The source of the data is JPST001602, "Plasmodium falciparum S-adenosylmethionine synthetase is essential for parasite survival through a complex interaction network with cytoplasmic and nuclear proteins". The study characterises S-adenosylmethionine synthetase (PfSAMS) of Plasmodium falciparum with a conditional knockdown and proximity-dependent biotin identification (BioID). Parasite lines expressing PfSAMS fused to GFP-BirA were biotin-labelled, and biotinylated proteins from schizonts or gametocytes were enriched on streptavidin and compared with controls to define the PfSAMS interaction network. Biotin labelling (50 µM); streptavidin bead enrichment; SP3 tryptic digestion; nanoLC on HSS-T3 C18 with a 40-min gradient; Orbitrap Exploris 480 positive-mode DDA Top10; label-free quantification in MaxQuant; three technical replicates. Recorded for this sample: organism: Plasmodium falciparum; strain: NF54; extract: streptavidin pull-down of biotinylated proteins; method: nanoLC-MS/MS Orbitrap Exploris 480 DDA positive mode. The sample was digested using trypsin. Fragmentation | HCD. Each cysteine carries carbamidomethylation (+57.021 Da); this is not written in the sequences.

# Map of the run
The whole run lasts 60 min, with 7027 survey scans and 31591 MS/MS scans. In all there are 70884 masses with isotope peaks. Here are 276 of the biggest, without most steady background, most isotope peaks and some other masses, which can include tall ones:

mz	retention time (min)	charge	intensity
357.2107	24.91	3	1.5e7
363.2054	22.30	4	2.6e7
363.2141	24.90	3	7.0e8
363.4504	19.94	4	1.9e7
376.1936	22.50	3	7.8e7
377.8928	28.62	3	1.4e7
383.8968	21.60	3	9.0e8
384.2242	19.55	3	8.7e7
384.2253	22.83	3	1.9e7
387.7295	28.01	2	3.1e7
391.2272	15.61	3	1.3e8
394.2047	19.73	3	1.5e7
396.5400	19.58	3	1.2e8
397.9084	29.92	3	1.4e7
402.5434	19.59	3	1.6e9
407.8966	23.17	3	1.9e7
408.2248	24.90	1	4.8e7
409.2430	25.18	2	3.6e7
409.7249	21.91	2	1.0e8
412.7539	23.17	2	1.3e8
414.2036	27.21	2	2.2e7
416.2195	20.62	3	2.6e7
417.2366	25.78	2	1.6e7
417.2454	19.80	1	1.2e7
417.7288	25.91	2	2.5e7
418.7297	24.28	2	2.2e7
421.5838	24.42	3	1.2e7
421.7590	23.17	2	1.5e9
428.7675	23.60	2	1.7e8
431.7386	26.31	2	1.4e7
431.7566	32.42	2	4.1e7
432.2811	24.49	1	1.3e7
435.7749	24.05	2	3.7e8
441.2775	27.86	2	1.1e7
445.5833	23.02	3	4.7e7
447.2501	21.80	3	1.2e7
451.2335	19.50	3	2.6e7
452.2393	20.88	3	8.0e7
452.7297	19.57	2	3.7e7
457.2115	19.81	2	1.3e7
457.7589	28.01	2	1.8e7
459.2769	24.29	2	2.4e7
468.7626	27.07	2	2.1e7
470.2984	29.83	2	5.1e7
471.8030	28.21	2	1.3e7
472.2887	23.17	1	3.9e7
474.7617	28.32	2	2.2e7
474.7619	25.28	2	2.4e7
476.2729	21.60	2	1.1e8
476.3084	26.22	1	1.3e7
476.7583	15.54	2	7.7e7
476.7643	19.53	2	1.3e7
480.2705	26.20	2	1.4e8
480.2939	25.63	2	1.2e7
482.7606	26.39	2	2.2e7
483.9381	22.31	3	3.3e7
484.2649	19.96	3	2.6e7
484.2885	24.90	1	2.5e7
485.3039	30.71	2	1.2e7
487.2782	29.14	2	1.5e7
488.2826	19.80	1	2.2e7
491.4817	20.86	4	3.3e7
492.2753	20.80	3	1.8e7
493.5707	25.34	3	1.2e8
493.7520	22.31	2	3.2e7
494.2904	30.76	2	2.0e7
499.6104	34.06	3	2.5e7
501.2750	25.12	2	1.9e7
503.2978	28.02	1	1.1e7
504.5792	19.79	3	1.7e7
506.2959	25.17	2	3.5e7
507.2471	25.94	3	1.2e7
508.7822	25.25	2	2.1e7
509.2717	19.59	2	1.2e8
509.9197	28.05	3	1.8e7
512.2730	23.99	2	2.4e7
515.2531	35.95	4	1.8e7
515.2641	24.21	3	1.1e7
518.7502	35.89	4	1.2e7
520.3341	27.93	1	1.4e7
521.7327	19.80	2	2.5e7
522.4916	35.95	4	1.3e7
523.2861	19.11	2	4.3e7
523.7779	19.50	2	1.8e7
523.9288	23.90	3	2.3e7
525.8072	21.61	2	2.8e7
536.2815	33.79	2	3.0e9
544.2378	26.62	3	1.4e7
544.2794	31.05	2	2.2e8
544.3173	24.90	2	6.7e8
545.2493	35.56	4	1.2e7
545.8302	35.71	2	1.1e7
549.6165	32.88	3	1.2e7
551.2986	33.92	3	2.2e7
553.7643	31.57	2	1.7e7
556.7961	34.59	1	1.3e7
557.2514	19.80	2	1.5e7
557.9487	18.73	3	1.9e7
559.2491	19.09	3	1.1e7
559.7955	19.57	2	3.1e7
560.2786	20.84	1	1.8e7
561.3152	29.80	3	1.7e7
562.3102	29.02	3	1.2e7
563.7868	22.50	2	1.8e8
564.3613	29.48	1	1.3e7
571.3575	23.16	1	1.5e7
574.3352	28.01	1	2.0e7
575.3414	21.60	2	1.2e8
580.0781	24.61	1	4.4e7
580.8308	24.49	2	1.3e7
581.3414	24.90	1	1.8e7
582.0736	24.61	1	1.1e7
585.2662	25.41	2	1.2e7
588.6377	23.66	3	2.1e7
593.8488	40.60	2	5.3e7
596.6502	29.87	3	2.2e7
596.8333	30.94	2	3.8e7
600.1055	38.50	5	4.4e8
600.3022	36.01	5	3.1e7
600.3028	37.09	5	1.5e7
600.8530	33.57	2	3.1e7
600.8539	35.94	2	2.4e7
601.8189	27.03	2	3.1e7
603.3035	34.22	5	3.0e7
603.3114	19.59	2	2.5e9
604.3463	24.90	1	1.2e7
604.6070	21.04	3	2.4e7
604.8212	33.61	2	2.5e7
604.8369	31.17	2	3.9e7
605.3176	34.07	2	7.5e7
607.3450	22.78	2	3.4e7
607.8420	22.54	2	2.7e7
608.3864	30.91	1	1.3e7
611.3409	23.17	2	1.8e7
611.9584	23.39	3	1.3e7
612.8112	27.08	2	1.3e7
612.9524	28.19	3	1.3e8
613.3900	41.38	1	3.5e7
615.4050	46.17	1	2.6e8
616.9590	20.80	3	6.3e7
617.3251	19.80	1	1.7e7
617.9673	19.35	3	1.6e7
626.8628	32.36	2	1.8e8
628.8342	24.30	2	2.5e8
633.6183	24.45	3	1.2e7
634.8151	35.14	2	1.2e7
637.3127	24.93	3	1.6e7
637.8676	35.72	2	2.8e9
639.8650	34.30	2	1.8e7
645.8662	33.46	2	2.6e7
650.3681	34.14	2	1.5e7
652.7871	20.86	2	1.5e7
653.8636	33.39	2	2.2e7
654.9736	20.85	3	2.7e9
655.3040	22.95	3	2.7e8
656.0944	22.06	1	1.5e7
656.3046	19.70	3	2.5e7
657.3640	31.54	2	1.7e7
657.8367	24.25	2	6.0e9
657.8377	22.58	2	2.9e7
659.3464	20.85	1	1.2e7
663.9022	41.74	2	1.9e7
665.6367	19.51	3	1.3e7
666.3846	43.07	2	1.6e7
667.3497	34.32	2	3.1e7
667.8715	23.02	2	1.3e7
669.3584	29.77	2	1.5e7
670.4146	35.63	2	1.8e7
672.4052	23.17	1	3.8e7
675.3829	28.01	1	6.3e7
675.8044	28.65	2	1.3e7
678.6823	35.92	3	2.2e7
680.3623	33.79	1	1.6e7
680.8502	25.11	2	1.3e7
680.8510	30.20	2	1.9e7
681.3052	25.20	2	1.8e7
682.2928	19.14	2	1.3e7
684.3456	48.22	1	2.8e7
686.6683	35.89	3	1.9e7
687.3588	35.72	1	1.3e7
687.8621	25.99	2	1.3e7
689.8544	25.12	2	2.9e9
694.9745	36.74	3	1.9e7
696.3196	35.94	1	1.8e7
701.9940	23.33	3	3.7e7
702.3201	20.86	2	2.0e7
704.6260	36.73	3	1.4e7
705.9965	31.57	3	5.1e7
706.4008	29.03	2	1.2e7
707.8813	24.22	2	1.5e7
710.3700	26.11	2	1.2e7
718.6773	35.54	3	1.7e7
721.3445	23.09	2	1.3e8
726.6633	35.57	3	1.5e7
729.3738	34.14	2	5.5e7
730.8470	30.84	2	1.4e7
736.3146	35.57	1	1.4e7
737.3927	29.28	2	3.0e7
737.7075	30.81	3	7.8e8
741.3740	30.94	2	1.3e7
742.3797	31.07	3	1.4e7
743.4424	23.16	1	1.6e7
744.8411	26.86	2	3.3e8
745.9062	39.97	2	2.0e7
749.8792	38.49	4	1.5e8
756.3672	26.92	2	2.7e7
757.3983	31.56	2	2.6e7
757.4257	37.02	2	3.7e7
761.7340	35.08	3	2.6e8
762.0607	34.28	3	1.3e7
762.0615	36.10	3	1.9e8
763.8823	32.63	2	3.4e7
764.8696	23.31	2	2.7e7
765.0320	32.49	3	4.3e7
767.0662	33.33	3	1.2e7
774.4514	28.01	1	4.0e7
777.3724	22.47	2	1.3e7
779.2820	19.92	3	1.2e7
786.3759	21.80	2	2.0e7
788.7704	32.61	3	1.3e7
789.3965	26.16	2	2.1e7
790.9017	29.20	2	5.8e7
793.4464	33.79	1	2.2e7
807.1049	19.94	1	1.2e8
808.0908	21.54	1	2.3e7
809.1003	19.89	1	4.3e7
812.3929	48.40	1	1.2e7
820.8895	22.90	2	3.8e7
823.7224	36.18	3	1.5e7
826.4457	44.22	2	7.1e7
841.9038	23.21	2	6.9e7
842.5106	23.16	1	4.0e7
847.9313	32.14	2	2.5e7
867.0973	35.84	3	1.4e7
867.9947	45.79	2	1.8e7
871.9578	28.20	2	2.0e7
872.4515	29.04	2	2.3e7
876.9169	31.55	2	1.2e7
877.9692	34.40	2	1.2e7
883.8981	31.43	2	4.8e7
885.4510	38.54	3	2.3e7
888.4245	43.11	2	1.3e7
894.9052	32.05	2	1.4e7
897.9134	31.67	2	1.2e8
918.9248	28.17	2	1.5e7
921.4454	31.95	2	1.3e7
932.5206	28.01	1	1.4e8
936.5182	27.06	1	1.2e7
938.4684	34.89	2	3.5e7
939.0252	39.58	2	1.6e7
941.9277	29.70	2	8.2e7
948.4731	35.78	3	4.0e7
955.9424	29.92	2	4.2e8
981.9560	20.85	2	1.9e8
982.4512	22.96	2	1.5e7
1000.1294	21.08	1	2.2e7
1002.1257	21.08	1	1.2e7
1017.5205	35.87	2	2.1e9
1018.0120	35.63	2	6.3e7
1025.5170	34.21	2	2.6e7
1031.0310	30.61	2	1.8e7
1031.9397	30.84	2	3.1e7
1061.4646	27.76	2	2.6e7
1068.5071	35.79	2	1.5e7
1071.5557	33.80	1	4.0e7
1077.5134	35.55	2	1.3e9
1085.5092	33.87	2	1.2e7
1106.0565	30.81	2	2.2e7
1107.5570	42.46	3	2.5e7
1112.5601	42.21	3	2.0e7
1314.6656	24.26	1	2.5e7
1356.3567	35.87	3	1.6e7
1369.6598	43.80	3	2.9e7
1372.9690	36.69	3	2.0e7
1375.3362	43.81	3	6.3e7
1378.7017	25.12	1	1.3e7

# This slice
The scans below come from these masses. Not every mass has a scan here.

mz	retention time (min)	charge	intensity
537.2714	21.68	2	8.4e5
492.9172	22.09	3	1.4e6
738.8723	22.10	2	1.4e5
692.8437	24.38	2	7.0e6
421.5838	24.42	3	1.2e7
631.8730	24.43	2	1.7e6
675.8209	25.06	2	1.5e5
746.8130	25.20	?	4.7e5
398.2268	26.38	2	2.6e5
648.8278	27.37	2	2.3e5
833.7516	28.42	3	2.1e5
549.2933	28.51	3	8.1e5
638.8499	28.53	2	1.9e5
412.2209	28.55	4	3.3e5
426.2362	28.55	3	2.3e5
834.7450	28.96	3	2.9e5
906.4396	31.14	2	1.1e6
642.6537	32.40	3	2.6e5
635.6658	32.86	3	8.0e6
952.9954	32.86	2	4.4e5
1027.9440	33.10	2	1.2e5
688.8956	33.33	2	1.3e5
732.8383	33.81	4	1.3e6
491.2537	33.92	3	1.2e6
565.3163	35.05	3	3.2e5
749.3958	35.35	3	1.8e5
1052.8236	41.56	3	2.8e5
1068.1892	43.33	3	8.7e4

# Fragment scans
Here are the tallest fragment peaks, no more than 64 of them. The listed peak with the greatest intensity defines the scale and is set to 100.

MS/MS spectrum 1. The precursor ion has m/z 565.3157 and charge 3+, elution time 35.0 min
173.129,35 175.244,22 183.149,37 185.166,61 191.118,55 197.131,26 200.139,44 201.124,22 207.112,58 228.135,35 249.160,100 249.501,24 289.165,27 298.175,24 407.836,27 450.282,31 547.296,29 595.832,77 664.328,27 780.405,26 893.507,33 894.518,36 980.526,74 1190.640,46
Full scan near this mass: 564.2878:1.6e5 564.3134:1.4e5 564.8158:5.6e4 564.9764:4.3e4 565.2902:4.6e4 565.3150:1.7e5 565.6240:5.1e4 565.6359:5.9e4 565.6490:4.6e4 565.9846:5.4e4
Peaks accounted for: 450.282 = y3 | 780.405 = y6 | 980.526 = y8 | 547.296 = y9++ | 1190.640 = y10 | 595.832 = y10++ | 249.160 = a2 | 298.175 = int. PIS
Proposed sequence: YLNLPISITNDKFR
Estimated confidence: 0.90

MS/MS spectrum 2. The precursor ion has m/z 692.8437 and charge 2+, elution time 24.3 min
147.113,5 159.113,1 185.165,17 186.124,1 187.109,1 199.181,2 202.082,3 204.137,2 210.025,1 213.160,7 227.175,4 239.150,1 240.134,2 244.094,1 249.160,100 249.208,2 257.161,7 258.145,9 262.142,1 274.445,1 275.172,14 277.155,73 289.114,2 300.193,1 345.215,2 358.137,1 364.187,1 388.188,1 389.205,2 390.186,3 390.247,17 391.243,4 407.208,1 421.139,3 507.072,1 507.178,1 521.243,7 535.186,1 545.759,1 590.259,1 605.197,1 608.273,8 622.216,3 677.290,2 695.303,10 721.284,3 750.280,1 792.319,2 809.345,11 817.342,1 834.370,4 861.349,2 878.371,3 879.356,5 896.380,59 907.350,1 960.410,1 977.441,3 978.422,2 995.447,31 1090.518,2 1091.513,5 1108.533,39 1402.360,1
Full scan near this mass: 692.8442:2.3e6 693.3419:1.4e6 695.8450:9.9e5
Peaks accounted for: 147.113 = y1 | 275.172 = y2 | 521.243 = y4 | 608.273 = y5 | 695.303 = y6 | 809.345 = y7 | 896.380 = y8 | 995.447 = y9 | 1108.533 = y10 | 277.155 = b2 | 257.161 = y2-H2O | 258.145 = y2-NH3 | 590.259 = y5-H2O | 677.290 = y6-H2O | 792.319 = y7-NH3 | 878.371 = y8-H2O | 879.356 = y8-NH3 | 977.441 = y9-H2O | 978.422 = y9-NH3 | 1090.518 = y10-H2O | 1091.513 = y10-NH3 | 545.759 = y10-H2O++ | 249.160 = a2 | 159.113 = int. VS-CO | 185.165 = int. LV-CO | 187.109 = int. VS | 199.181 = int. IL-CO | 202.082 = int. SN | 213.160 = int. LV | 227.175 = int. IL | 244.094 = int. DQ | 289.114 = int. SNS | 300.193 = int. LVS | 421.139 = int. SSMD
Proposed sequence: YILVSNSSMDQK
Estimated confidence: 0.99

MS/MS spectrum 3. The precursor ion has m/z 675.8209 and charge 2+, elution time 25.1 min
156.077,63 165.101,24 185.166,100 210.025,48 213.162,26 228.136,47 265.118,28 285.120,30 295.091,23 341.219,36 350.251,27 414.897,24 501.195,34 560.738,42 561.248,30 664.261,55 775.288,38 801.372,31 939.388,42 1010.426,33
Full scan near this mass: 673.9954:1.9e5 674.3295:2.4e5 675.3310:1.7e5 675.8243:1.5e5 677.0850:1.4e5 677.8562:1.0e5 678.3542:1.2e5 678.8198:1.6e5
Peaks accounted for: 156.077 = y1 | 285.120 = y2 | 501.195 = y4 | 664.261 = y5 | 939.388 = y7 | 1010.426 = y8 | 213.162 = b2 | 341.219 = b3 | 775.288 = y6-NH3 | 560.738 = y9-H2O++ | 185.166 = a2 | 228.136 = int. VQ | 265.118 = int. YT
Proposed sequence: LVQAFQYTDEH
Estimated confidence: 0.99

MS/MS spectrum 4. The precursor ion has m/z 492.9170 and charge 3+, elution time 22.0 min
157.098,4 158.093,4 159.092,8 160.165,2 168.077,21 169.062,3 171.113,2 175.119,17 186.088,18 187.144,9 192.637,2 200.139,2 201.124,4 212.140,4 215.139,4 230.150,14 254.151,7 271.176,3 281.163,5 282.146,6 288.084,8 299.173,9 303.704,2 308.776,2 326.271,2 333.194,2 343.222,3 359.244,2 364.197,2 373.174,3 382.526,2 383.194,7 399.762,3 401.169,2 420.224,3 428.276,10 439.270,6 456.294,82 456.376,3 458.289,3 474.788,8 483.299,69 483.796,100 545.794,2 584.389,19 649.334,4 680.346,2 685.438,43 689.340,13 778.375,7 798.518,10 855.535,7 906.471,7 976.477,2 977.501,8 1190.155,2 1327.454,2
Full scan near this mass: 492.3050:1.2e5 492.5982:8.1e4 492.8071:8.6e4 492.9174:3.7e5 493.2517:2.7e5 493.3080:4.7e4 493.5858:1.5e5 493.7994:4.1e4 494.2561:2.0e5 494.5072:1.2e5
Peaks accounted for: 333.194 = y2 | 420.224 = y3 | 649.334 = y5 | 778.375 = y6 | 906.471 = y7 | 977.501 = y8 | 545.794 = y9++ | 689.340 = y12++ | 157.098 = b2 | 159.092 = immonium W
Proposed sequence: VGDDIAKETQSWK
Estimated confidence: 0.90

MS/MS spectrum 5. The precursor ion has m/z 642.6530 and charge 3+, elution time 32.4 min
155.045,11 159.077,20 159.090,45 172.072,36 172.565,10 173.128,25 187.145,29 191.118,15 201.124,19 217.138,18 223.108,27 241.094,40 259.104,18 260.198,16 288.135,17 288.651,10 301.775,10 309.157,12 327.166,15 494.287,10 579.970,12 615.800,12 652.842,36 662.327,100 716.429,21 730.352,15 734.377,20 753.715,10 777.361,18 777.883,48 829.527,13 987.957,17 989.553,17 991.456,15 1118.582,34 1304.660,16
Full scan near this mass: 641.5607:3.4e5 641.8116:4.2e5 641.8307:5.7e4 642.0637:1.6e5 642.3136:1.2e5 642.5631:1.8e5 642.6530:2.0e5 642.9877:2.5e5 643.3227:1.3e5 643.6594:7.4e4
Peaks accounted for: 260.198 = y2 | 716.429 = y6 | 829.527 = y7 | 989.553 = y8 | 1118.582 = y9 | 1304.660 = y10 | 652.842 = y10++ | 734.377 = y11++ | 777.883 = y12++ | 172.072 = b2 | 259.104 = b3 | 155.045 = b2-NH3 | 241.094 = b3-H2O | 173.128 = int. SI-CO | 201.124 = int. SI | 159.090 = immonium W
Proposed sequence: GNSISYWECLDKVNIK
Estimated confidence: 0.99

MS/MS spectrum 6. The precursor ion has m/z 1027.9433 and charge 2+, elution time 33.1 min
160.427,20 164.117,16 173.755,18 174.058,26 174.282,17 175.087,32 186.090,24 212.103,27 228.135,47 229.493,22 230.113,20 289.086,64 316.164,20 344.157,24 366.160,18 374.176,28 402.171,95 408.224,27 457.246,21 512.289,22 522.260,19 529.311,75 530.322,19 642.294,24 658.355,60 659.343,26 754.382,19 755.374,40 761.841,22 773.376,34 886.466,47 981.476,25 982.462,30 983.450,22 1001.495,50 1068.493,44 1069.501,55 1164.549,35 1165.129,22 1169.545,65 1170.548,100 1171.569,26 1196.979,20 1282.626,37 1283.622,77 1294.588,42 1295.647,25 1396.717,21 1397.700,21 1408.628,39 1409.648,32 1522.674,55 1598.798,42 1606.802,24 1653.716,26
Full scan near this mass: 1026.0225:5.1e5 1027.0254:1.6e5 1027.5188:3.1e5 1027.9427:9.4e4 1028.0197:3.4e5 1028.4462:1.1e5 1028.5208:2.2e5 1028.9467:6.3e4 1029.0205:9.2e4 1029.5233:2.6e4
Peaks accounted for: 529.311 = y4 | 658.355 = y5 | 773.376 = y6 | 886.466 = y7 | 1001.495 = y8 | 1164.549 = y9 | 1408.628 = y11 | 1522.674 = y12 | 761.841 = y12++ | 1653.716 = y13 | 174.058 = b1 | 289.086 = b2 | 402.171 = b3 | 512.289 = y4-NH3 | 755.374 = y6-H2O | 374.176 = a3
Proposed sequence: [Acetyl]-MDLMNDEYDIDEPKER
Estimated confidence: 0.99

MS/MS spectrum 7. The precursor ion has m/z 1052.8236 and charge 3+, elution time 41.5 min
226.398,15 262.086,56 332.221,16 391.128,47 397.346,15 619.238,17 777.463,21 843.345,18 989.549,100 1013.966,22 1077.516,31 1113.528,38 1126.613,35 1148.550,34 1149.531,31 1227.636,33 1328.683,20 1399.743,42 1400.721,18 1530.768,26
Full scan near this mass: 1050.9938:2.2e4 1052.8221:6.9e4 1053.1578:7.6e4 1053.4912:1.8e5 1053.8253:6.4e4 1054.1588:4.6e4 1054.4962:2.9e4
Peaks accounted for: 777.463 = y7 | 989.549 = y9 | 1126.613 = y10 | 1227.636 = y11 | 1328.683 = y12 | 1399.743 = y13 | 1530.768 = y14 | 1077.516 = y19++ | 1148.550 = y21++ | 262.086 = b2 | 391.128 = b3 | 619.238 = b5 | 843.345 = b7-H2O
Proposed sequence: TCELDELAAQTCAYMATTHPDFSILAAR
Estimated confidence: 0.90

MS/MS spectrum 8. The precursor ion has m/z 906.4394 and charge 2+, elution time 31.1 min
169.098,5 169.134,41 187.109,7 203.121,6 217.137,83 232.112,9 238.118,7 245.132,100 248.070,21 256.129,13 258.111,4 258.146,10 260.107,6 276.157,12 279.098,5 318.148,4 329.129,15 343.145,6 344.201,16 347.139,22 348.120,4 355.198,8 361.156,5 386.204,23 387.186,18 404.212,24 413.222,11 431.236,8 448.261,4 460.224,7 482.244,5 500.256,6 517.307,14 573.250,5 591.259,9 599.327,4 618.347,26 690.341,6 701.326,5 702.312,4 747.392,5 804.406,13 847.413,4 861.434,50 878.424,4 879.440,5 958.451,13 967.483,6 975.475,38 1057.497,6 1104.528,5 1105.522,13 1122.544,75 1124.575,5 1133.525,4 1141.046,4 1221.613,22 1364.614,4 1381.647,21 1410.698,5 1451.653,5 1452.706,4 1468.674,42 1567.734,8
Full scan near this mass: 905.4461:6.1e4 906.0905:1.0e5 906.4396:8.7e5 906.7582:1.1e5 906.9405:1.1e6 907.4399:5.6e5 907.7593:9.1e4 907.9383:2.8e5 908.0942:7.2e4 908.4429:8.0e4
Peaks accounted for: 276.157 = y2 | 404.212 = y3 | 618.347 = y5 | 747.392 = y6 | 804.406 = y7 | 861.434 = y8 | 975.475 = y9 | 1122.544 = y10 | 1221.613 = y11 | 1381.647 = y12 | 1468.674 = y13 | 1567.734 = y14 | 245.132 = b2 | 344.201 = b3 | 431.236 = b4 | 591.259 = b5 | 690.341 = b6 | 258.146 = y2-H2O | 386.204 = y3-H2O | 387.186 = y3-NH3 | 958.451 = y9-NH3 | 1104.528 = y10-H2O | 1105.522 = y10-NH3 | 1364.614 = y12-NH3 | 1451.653 = y13-NH3 | 413.222 = b4-H2O | 573.250 = b5-H2O | 217.137 = a2 | 169.098 = int. VS-H2O | 187.109 = int. VS | 232.112 = int. CV-CO | 248.070 = int. SC | 258.111 = int. QE | 260.107 = int. CV | 318.148 = int. MVS | 329.129 = int. VSC-H2O | 347.139 = int. VSC
Proposed sequence: LMVSCVFNGGETIQEK
Estimated confidence: 0.99

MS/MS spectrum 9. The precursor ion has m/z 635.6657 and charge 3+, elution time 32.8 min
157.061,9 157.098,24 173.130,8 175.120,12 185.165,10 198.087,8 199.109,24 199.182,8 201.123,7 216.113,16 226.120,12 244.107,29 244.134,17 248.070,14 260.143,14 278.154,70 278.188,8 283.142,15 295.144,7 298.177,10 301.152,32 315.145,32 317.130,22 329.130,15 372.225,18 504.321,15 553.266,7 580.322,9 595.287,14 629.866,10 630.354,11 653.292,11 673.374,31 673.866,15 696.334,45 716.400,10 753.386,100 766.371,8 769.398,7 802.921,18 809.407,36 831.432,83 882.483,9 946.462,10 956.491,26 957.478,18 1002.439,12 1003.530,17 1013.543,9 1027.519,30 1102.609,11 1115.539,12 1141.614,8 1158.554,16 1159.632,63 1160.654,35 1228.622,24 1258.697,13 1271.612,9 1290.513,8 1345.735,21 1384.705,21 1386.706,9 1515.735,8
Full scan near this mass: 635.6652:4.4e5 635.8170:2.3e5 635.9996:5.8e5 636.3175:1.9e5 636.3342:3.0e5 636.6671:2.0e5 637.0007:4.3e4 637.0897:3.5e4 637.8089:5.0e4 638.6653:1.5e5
Peaks accounted for: 278.154 = y2 | 504.321 = y4 | 716.400 = y6 | 1003.530 = y8 | 1102.609 = y9 | 1159.632 = y10 | 580.322 = y10++ | 1258.697 = y11 | 629.866 = y11++ | 1345.735 = y12 | 673.374 = y12++ | 753.386 = y13++ | 802.921 = y14++ | 831.432 = y15++ | 244.134 = b3 | 301.152 = b4 | 595.287 = b12++ | 260.143 = y2-H2O | 1141.614 = y10-H2O | 226.120 = b3-H2O | 283.142 = b4-H2O | 157.098 = int. GV | 248.070 = int. CS | 317.130 = int. GVC
Proposed sequence: SGVGVCSVGVMRPDLIMK
Estimated confidence: 0.99

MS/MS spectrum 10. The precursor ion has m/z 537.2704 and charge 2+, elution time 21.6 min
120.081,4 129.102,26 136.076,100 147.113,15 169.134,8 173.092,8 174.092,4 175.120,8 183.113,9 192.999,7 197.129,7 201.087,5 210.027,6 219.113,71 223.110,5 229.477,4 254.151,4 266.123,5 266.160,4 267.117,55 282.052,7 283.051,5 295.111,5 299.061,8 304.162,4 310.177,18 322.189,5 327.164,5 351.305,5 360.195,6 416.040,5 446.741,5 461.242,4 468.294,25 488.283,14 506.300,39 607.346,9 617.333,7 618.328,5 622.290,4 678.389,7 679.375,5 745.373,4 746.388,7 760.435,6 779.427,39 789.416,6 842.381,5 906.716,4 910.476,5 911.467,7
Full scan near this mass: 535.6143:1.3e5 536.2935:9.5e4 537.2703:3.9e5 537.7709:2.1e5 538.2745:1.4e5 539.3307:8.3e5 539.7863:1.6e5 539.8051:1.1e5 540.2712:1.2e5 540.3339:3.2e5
Peaks accounted for: 147.113 = y1 | 310.177 = y2 | 506.300 = y4 | 607.346 = y5 | 678.389 = y6 | 779.427 = y7 | 910.476 = y8 | 295.111 = b2 | 129.102 = y1-H2O | 446.741 = y8-H2O++ | 267.117 = a2 | 169.134 = int. PV-CO | 173.092 = int. TA | 197.129 = int. PV | 360.195 = int. PVY | 461.242 = int. TPVY | 136.076 = immonium Y
Proposed sequence: YMTATPVYK
Estimated confidence: 0.99

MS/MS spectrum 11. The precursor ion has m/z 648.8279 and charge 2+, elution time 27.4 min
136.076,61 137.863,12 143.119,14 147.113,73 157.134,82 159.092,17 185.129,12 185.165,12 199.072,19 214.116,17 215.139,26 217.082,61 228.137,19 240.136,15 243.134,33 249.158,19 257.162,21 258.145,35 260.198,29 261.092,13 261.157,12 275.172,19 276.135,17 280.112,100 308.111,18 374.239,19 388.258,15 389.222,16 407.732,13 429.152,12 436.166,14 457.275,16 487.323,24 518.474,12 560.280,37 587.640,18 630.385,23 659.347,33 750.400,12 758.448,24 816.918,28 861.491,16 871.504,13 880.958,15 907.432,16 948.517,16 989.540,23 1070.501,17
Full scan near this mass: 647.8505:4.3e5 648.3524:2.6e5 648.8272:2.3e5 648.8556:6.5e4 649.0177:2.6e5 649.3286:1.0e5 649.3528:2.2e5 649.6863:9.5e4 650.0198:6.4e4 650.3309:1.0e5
Peaks accounted for: 147.113 = y1 | 275.172 = y2 | 374.239 = y3 | 487.323 = y4 | 861.491 = y7 | 989.540 = y8 | 308.111 = b2 | 436.166 = b3 | 257.162 = y2-H2O | 258.145 = y2-NH3 | 280.112 = a2
Proposed sequence: CFQCTLLVQK
Estimated confidence: 0.99

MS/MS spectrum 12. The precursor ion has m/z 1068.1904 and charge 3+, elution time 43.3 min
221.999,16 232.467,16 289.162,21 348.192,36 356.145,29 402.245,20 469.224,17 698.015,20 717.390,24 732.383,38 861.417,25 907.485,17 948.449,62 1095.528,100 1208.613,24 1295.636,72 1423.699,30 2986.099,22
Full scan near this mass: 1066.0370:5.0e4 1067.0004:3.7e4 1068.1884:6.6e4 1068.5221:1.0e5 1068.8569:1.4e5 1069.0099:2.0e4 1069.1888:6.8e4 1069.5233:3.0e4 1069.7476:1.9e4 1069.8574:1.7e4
Peaks accounted for: 289.162 = y2 | 402.245 = y3 | 732.383 = y6 | 861.417 = y7 | 948.449 = y8 | 1095.528 = y9 | 1208.613 = y10 | 1295.636 = y11 | 1423.699 = y12 | 348.192 = b3 | 717.390 = b7 | 356.145 = int. PEE
Proposed sequence: SIFVGNVDYSTQPEELQSLFSECGLINR
Estimated confidence: 0.90

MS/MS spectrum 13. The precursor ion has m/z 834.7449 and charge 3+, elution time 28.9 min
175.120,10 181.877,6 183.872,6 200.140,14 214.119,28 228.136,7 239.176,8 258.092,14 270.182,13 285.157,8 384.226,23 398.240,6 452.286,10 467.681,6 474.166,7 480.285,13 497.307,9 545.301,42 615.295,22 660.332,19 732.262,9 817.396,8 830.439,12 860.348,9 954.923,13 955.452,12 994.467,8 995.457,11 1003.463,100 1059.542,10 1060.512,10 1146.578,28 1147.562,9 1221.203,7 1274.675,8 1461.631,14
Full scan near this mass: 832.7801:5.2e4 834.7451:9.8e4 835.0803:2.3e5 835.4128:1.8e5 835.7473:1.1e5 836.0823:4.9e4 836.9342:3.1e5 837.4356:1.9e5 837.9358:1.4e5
Peaks accounted for: 175.120 = y1 | 545.301 = y5 | 660.332 = y6 | 830.439 = y8 | 1059.542 = y10 | 1146.578 = y11 | 1274.675 = y12 | 954.923 = y17++ | 1003.463 = y18++ | 270.182 = b3 | 384.226 = b4 | 497.307 = b5 | 994.467 = y18-H2O++ | 480.285 = b5-NH3 | 200.140 = int. NI-CO | 214.119 = int. VN | 228.136 = int. NI | 258.092 = int. PC | 474.166 = int. PCTD
Proposed sequence: GLVNIPCTDEEKSTQGLDGLAER
Estimated confidence: 0.99

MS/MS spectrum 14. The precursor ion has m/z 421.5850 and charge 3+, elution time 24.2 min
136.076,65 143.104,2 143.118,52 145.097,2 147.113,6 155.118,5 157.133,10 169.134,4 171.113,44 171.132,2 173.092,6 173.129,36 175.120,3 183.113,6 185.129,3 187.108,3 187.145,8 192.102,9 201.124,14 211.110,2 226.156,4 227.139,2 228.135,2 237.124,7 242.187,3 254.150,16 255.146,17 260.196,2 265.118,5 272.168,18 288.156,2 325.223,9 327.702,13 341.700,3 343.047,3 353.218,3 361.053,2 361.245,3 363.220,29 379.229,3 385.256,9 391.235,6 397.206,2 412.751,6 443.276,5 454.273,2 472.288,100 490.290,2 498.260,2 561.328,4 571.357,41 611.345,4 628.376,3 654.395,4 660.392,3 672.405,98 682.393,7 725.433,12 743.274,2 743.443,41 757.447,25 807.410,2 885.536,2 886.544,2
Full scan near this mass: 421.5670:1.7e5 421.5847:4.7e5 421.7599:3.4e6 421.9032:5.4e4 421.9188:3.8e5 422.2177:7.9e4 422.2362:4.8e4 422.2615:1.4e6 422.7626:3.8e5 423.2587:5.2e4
Peaks accounted for: 147.113 = y1 | 260.196 = y2 | 361.245 = y3 | 490.290 = y4 | 561.328 = y5 | 660.392 = y6 | 757.447 = y7 | 379.229 = y7++ | 885.536 = y8 | 443.276 = y8++ | 265.118 = b2 | 242.187 = y2-H2O | 237.124 = a2 | 136.076 = immonium Y | 886.544 = y8 isotope
Proposed sequence: YTLKPVAETLK
Estimated confidence: 0.99

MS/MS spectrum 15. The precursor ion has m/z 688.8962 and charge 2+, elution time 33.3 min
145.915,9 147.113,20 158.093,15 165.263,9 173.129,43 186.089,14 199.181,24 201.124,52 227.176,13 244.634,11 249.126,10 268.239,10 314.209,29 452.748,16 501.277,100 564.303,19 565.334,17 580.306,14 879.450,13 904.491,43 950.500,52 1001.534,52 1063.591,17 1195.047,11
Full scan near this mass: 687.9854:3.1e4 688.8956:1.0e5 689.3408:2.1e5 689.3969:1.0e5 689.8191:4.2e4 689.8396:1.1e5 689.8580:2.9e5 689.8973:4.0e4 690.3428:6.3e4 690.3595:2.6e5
Peaks accounted for: 147.113 = y1 | 565.334 = y5 | 879.450 = y8 | 950.500 = y9 | 1063.591 = y10 | 201.124 = b2 | 314.209 = b3 | 173.129 = a2
Proposed sequence: SILIAEGQSFAIK
Estimated confidence: 0.99

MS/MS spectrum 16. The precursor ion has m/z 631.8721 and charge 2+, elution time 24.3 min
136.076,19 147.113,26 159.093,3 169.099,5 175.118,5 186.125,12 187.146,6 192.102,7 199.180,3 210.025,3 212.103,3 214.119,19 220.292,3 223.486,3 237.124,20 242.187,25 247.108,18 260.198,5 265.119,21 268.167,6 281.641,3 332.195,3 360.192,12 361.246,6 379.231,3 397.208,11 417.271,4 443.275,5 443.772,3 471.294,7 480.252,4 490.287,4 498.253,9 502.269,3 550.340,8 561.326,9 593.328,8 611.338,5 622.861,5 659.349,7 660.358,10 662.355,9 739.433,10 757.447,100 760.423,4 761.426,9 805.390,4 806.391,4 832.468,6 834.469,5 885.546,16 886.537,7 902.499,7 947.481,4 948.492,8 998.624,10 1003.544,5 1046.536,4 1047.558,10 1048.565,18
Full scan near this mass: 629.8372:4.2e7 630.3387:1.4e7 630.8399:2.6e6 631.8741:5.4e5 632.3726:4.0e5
Same neutral mass as scan 14, in a different charge state and at about the same time. Shared peaks include scan 14's y2, y3, y4, y5, y7, y7++, y8 and y8++.
Peaks accounted for: 147.113 = y1 | 260.198 = y2 | 361.246 = y3 | 490.287 = y4 | 561.326 = y5 | 757.447 = y7 | 379.231 = y7++ | 885.546 = y8 | 443.275 = y8++ | 998.624 = y9 | 550.340 = y10++ | 265.119 = b2 | 902.499 = b8 | 1003.544 = b9 | 242.187 = y2-H2O | 739.433 = y7-H2O | 247.108 = b2-H2O | 360.192 = b3-H2O | 237.124 = a2 | 622.861 = precursor-H2O++ | 268.167 = int. PVA | 397.208 = int. PVAE | 611.338 = int. PVAETL | 136.076 = immonium Y
Proposed sequence: YTLKPVAETLK
Estimated confidence: 0.99

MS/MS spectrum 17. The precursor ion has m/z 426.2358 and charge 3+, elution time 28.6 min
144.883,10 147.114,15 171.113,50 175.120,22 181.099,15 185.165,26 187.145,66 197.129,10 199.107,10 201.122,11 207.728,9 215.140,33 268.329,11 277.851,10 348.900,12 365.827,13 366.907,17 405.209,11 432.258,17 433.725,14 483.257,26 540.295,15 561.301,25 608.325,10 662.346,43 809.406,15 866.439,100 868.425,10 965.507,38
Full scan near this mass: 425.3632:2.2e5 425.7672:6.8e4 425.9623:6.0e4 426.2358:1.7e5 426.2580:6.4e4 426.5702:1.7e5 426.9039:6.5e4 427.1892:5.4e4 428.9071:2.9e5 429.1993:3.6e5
Peaks accounted for: 175.120 = y1 | 432.258 = y3 | 561.301 = y4 | 662.346 = y5 | 809.406 = y6 | 405.209 = y6++ | 866.439 = y7 | 433.725 = y7++ | 965.507 = y8 | 483.257 = y8++ | 199.107 = b2 | 181.099 = b2-H2O | 171.113 = a2 | 187.145 = int. TL-CO | 197.129 = int. TL-H2O | 215.140 = int. TL
Proposed sequence: PTLVGFTEKER
Estimated confidence: 0.99

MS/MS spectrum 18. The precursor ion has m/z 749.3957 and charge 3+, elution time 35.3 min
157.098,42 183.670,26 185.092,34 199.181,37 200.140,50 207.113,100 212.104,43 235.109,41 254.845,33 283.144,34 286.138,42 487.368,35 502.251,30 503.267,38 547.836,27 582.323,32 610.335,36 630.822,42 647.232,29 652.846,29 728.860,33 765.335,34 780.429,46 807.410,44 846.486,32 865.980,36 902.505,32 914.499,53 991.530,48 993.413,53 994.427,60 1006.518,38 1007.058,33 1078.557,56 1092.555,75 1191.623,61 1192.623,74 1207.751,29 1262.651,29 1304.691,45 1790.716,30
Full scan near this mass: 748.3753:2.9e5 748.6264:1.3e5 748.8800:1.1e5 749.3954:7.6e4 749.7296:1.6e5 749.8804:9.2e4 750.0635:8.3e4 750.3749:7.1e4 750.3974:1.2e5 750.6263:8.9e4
Peaks accounted for: 487.368 = y4 | 503.267 = y8++ | 1092.555 = y9 | 1191.623 = y10 | 1304.691 = y11 | 652.846 = y11++ | 865.980 = y15++ | 914.499 = y16++ | 1006.518 = y18++ | 235.109 = b2 | 207.113 = a2 | 1192.623 = y10 isotope
Proposed sequence: FSPSPNQAIIVSCGWDKLVK
Estimated confidence: 0.90

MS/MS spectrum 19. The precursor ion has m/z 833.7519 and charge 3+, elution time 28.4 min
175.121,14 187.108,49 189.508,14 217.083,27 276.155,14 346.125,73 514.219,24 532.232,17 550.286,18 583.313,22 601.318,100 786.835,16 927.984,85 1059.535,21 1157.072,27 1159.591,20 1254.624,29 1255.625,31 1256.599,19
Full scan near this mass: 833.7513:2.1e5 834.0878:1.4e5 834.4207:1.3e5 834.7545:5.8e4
Peaks accounted for: 276.155 = y2 | 601.318 = y5 | 1157.072 = y20++ | 187.108 = b2 | 532.232 = b5 | 583.313 = y5-H2O | 1254.624 = y11-H2O | 514.219 = b5-H2O | 217.083 = int. SE | 346.125 = int. SEE | 1255.625 = y11-H2O isotope
Proposed sequence: SVSEEIPVEEKNVSEEIPVEEK
Estimated confidence: 0.90

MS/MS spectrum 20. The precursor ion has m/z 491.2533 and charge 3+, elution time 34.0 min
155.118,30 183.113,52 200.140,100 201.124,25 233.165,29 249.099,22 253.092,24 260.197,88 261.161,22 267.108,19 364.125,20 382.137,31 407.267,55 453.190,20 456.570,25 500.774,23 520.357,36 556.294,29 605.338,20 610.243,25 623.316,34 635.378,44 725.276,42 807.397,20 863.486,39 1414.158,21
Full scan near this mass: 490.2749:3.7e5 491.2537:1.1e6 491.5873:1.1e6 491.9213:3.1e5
Peaks accounted for: 260.197 = y2 | 407.267 = y3 | 520.357 = y4 | 635.378 = y5 | 863.486 = y7 | 500.774 = y8++ | 556.294 = y9-H2O++ | 200.140 = a2 | 233.165 = int. IF-CO | 249.099 = int. EH-H2O | 253.092 = int. HD | 261.161 = int. IF | 267.108 = int. EH | 364.125 = int. DEH-H2O | 382.137 = int. DEH
Proposed sequence: NLDEHDIDIFLK
Estimated confidence: 0.99

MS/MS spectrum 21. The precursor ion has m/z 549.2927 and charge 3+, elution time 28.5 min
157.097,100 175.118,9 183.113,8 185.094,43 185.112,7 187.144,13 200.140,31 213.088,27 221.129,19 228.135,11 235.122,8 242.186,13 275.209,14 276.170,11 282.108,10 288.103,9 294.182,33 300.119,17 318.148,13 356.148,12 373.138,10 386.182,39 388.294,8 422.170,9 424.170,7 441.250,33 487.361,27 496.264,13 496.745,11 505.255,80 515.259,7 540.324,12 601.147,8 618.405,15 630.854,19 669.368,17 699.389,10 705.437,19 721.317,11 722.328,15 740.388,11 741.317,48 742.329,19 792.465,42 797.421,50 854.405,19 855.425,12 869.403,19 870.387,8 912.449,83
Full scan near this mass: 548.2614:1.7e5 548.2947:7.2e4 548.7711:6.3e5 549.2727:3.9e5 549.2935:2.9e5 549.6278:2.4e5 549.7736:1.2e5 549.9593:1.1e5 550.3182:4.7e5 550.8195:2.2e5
Peaks accounted for: 275.209 = y2 | 388.294 = y3 | 487.361 = y4 | 618.405 = y5 | 705.437 = y6 | 792.465 = y7 | 630.854 = y11++ | 699.389 = y12++ | 386.182 = b3 | 741.317 = b6 | 854.405 = b7 | 221.129 = a2 | 318.148 = int. SMV | 356.148 = int. PEE
Proposed sequence: TFHPEEISSMVLKK
Estimated confidence: 0.99
Further peaks fit a co-eluting peptide: SPDGAEVFFK [z=2] - 185.094 = b2 | 294.182 = y2 | 300.119 = b3 | 441.250 = y3 | 540.324 = y4 | 669.368 = y5 | 797.421 = y7 | 912.449 = y8

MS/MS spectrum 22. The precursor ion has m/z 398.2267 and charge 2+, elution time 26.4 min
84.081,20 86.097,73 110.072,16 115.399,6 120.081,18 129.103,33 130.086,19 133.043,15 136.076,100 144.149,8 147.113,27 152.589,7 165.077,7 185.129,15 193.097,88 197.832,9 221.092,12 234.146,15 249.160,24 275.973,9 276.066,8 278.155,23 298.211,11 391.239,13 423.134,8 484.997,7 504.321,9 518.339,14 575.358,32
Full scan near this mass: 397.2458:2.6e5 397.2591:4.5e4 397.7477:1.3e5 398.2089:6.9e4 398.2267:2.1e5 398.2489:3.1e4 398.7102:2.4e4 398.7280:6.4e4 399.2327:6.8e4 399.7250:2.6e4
Peaks accounted for: 147.113 = y1 | 278.155 = y2 | 391.239 = y3 | 504.321 = y4 | 575.358 = y5 | 221.092 = b2 | 129.103 = y1-H2O | 130.086 = y1-NH3 | 193.097 = a2 | 185.129 = int. AI | 298.211 = int. AIL | 84.081 = immonium K-NH3 | 86.097 = immonium L/I | 136.076 = immonium Y
Proposed sequence: GYAILMK
Estimated confidence: 0.99

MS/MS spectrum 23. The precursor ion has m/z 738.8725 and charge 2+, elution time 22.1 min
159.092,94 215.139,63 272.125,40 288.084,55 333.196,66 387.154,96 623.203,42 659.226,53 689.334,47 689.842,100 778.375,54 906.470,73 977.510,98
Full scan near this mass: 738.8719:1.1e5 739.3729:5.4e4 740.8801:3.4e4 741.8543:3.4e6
The same neutral mass as scan 4, at another charge and at about the same time. Shared peaks include that scan's y2, y6, y7, y8 and y12++.
Peaks accounted for: 333.196 = y2 | 778.375 = y6 | 906.470 = y7 | 977.510 = y8 | 689.334 = y12++ | 272.125 = b3 | 387.154 = b4 | 288.084 = int. GDD | 159.092 = immonium W
Proposed sequence: VGDDIAKETQSWK
Estimated confidence: 0.99

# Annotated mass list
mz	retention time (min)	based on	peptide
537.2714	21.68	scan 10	YMTATPVYK
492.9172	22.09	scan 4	VGDDIAKETQSWK
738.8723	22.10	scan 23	VGDDIAKETQSWK
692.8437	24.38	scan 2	YILVSNSSMDQK
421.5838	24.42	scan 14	YTLKPVAETLK
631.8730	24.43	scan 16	YTLKPVAETLK
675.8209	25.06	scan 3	LVQAFQYTDEH
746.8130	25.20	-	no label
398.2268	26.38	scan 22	GYAILMK
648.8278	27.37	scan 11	CFQCTLLVQK
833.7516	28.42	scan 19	SVSEEIPVEEKNVSEEIPVEEK
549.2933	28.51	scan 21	TFHPEEISSMVLKK
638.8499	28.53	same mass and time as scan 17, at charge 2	PTLVGFTEKER
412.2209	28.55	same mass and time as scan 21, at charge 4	TFHPEEISSMVLKK
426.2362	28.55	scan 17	PTLVGFTEKER
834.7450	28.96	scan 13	GLVNIPCTDEEKSTQGLDGLAER
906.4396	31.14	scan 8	LMVSCVFNGGETIQEK
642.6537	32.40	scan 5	GNSISYWECLDKVNIK
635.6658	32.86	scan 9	SGVGVCSVGVMRPDLIMK
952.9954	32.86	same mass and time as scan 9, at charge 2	SGVGVCSVGVMRPDLIMK
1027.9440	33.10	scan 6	[Acetyl]-MDLMNDEYDIDEPKER
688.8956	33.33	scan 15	SILIAEGQSFAIK
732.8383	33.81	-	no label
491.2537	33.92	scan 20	NLDEHDIDIFLK
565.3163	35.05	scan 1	YLNLPISITNDKFR
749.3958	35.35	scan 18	FSPSPNQAIIVSCGWDKLVK
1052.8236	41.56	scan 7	TCELDELAAQTCAYMATTHPDFSILAAR
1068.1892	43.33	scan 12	SIFVGNVDYSTQPEELQSLFSECGLINR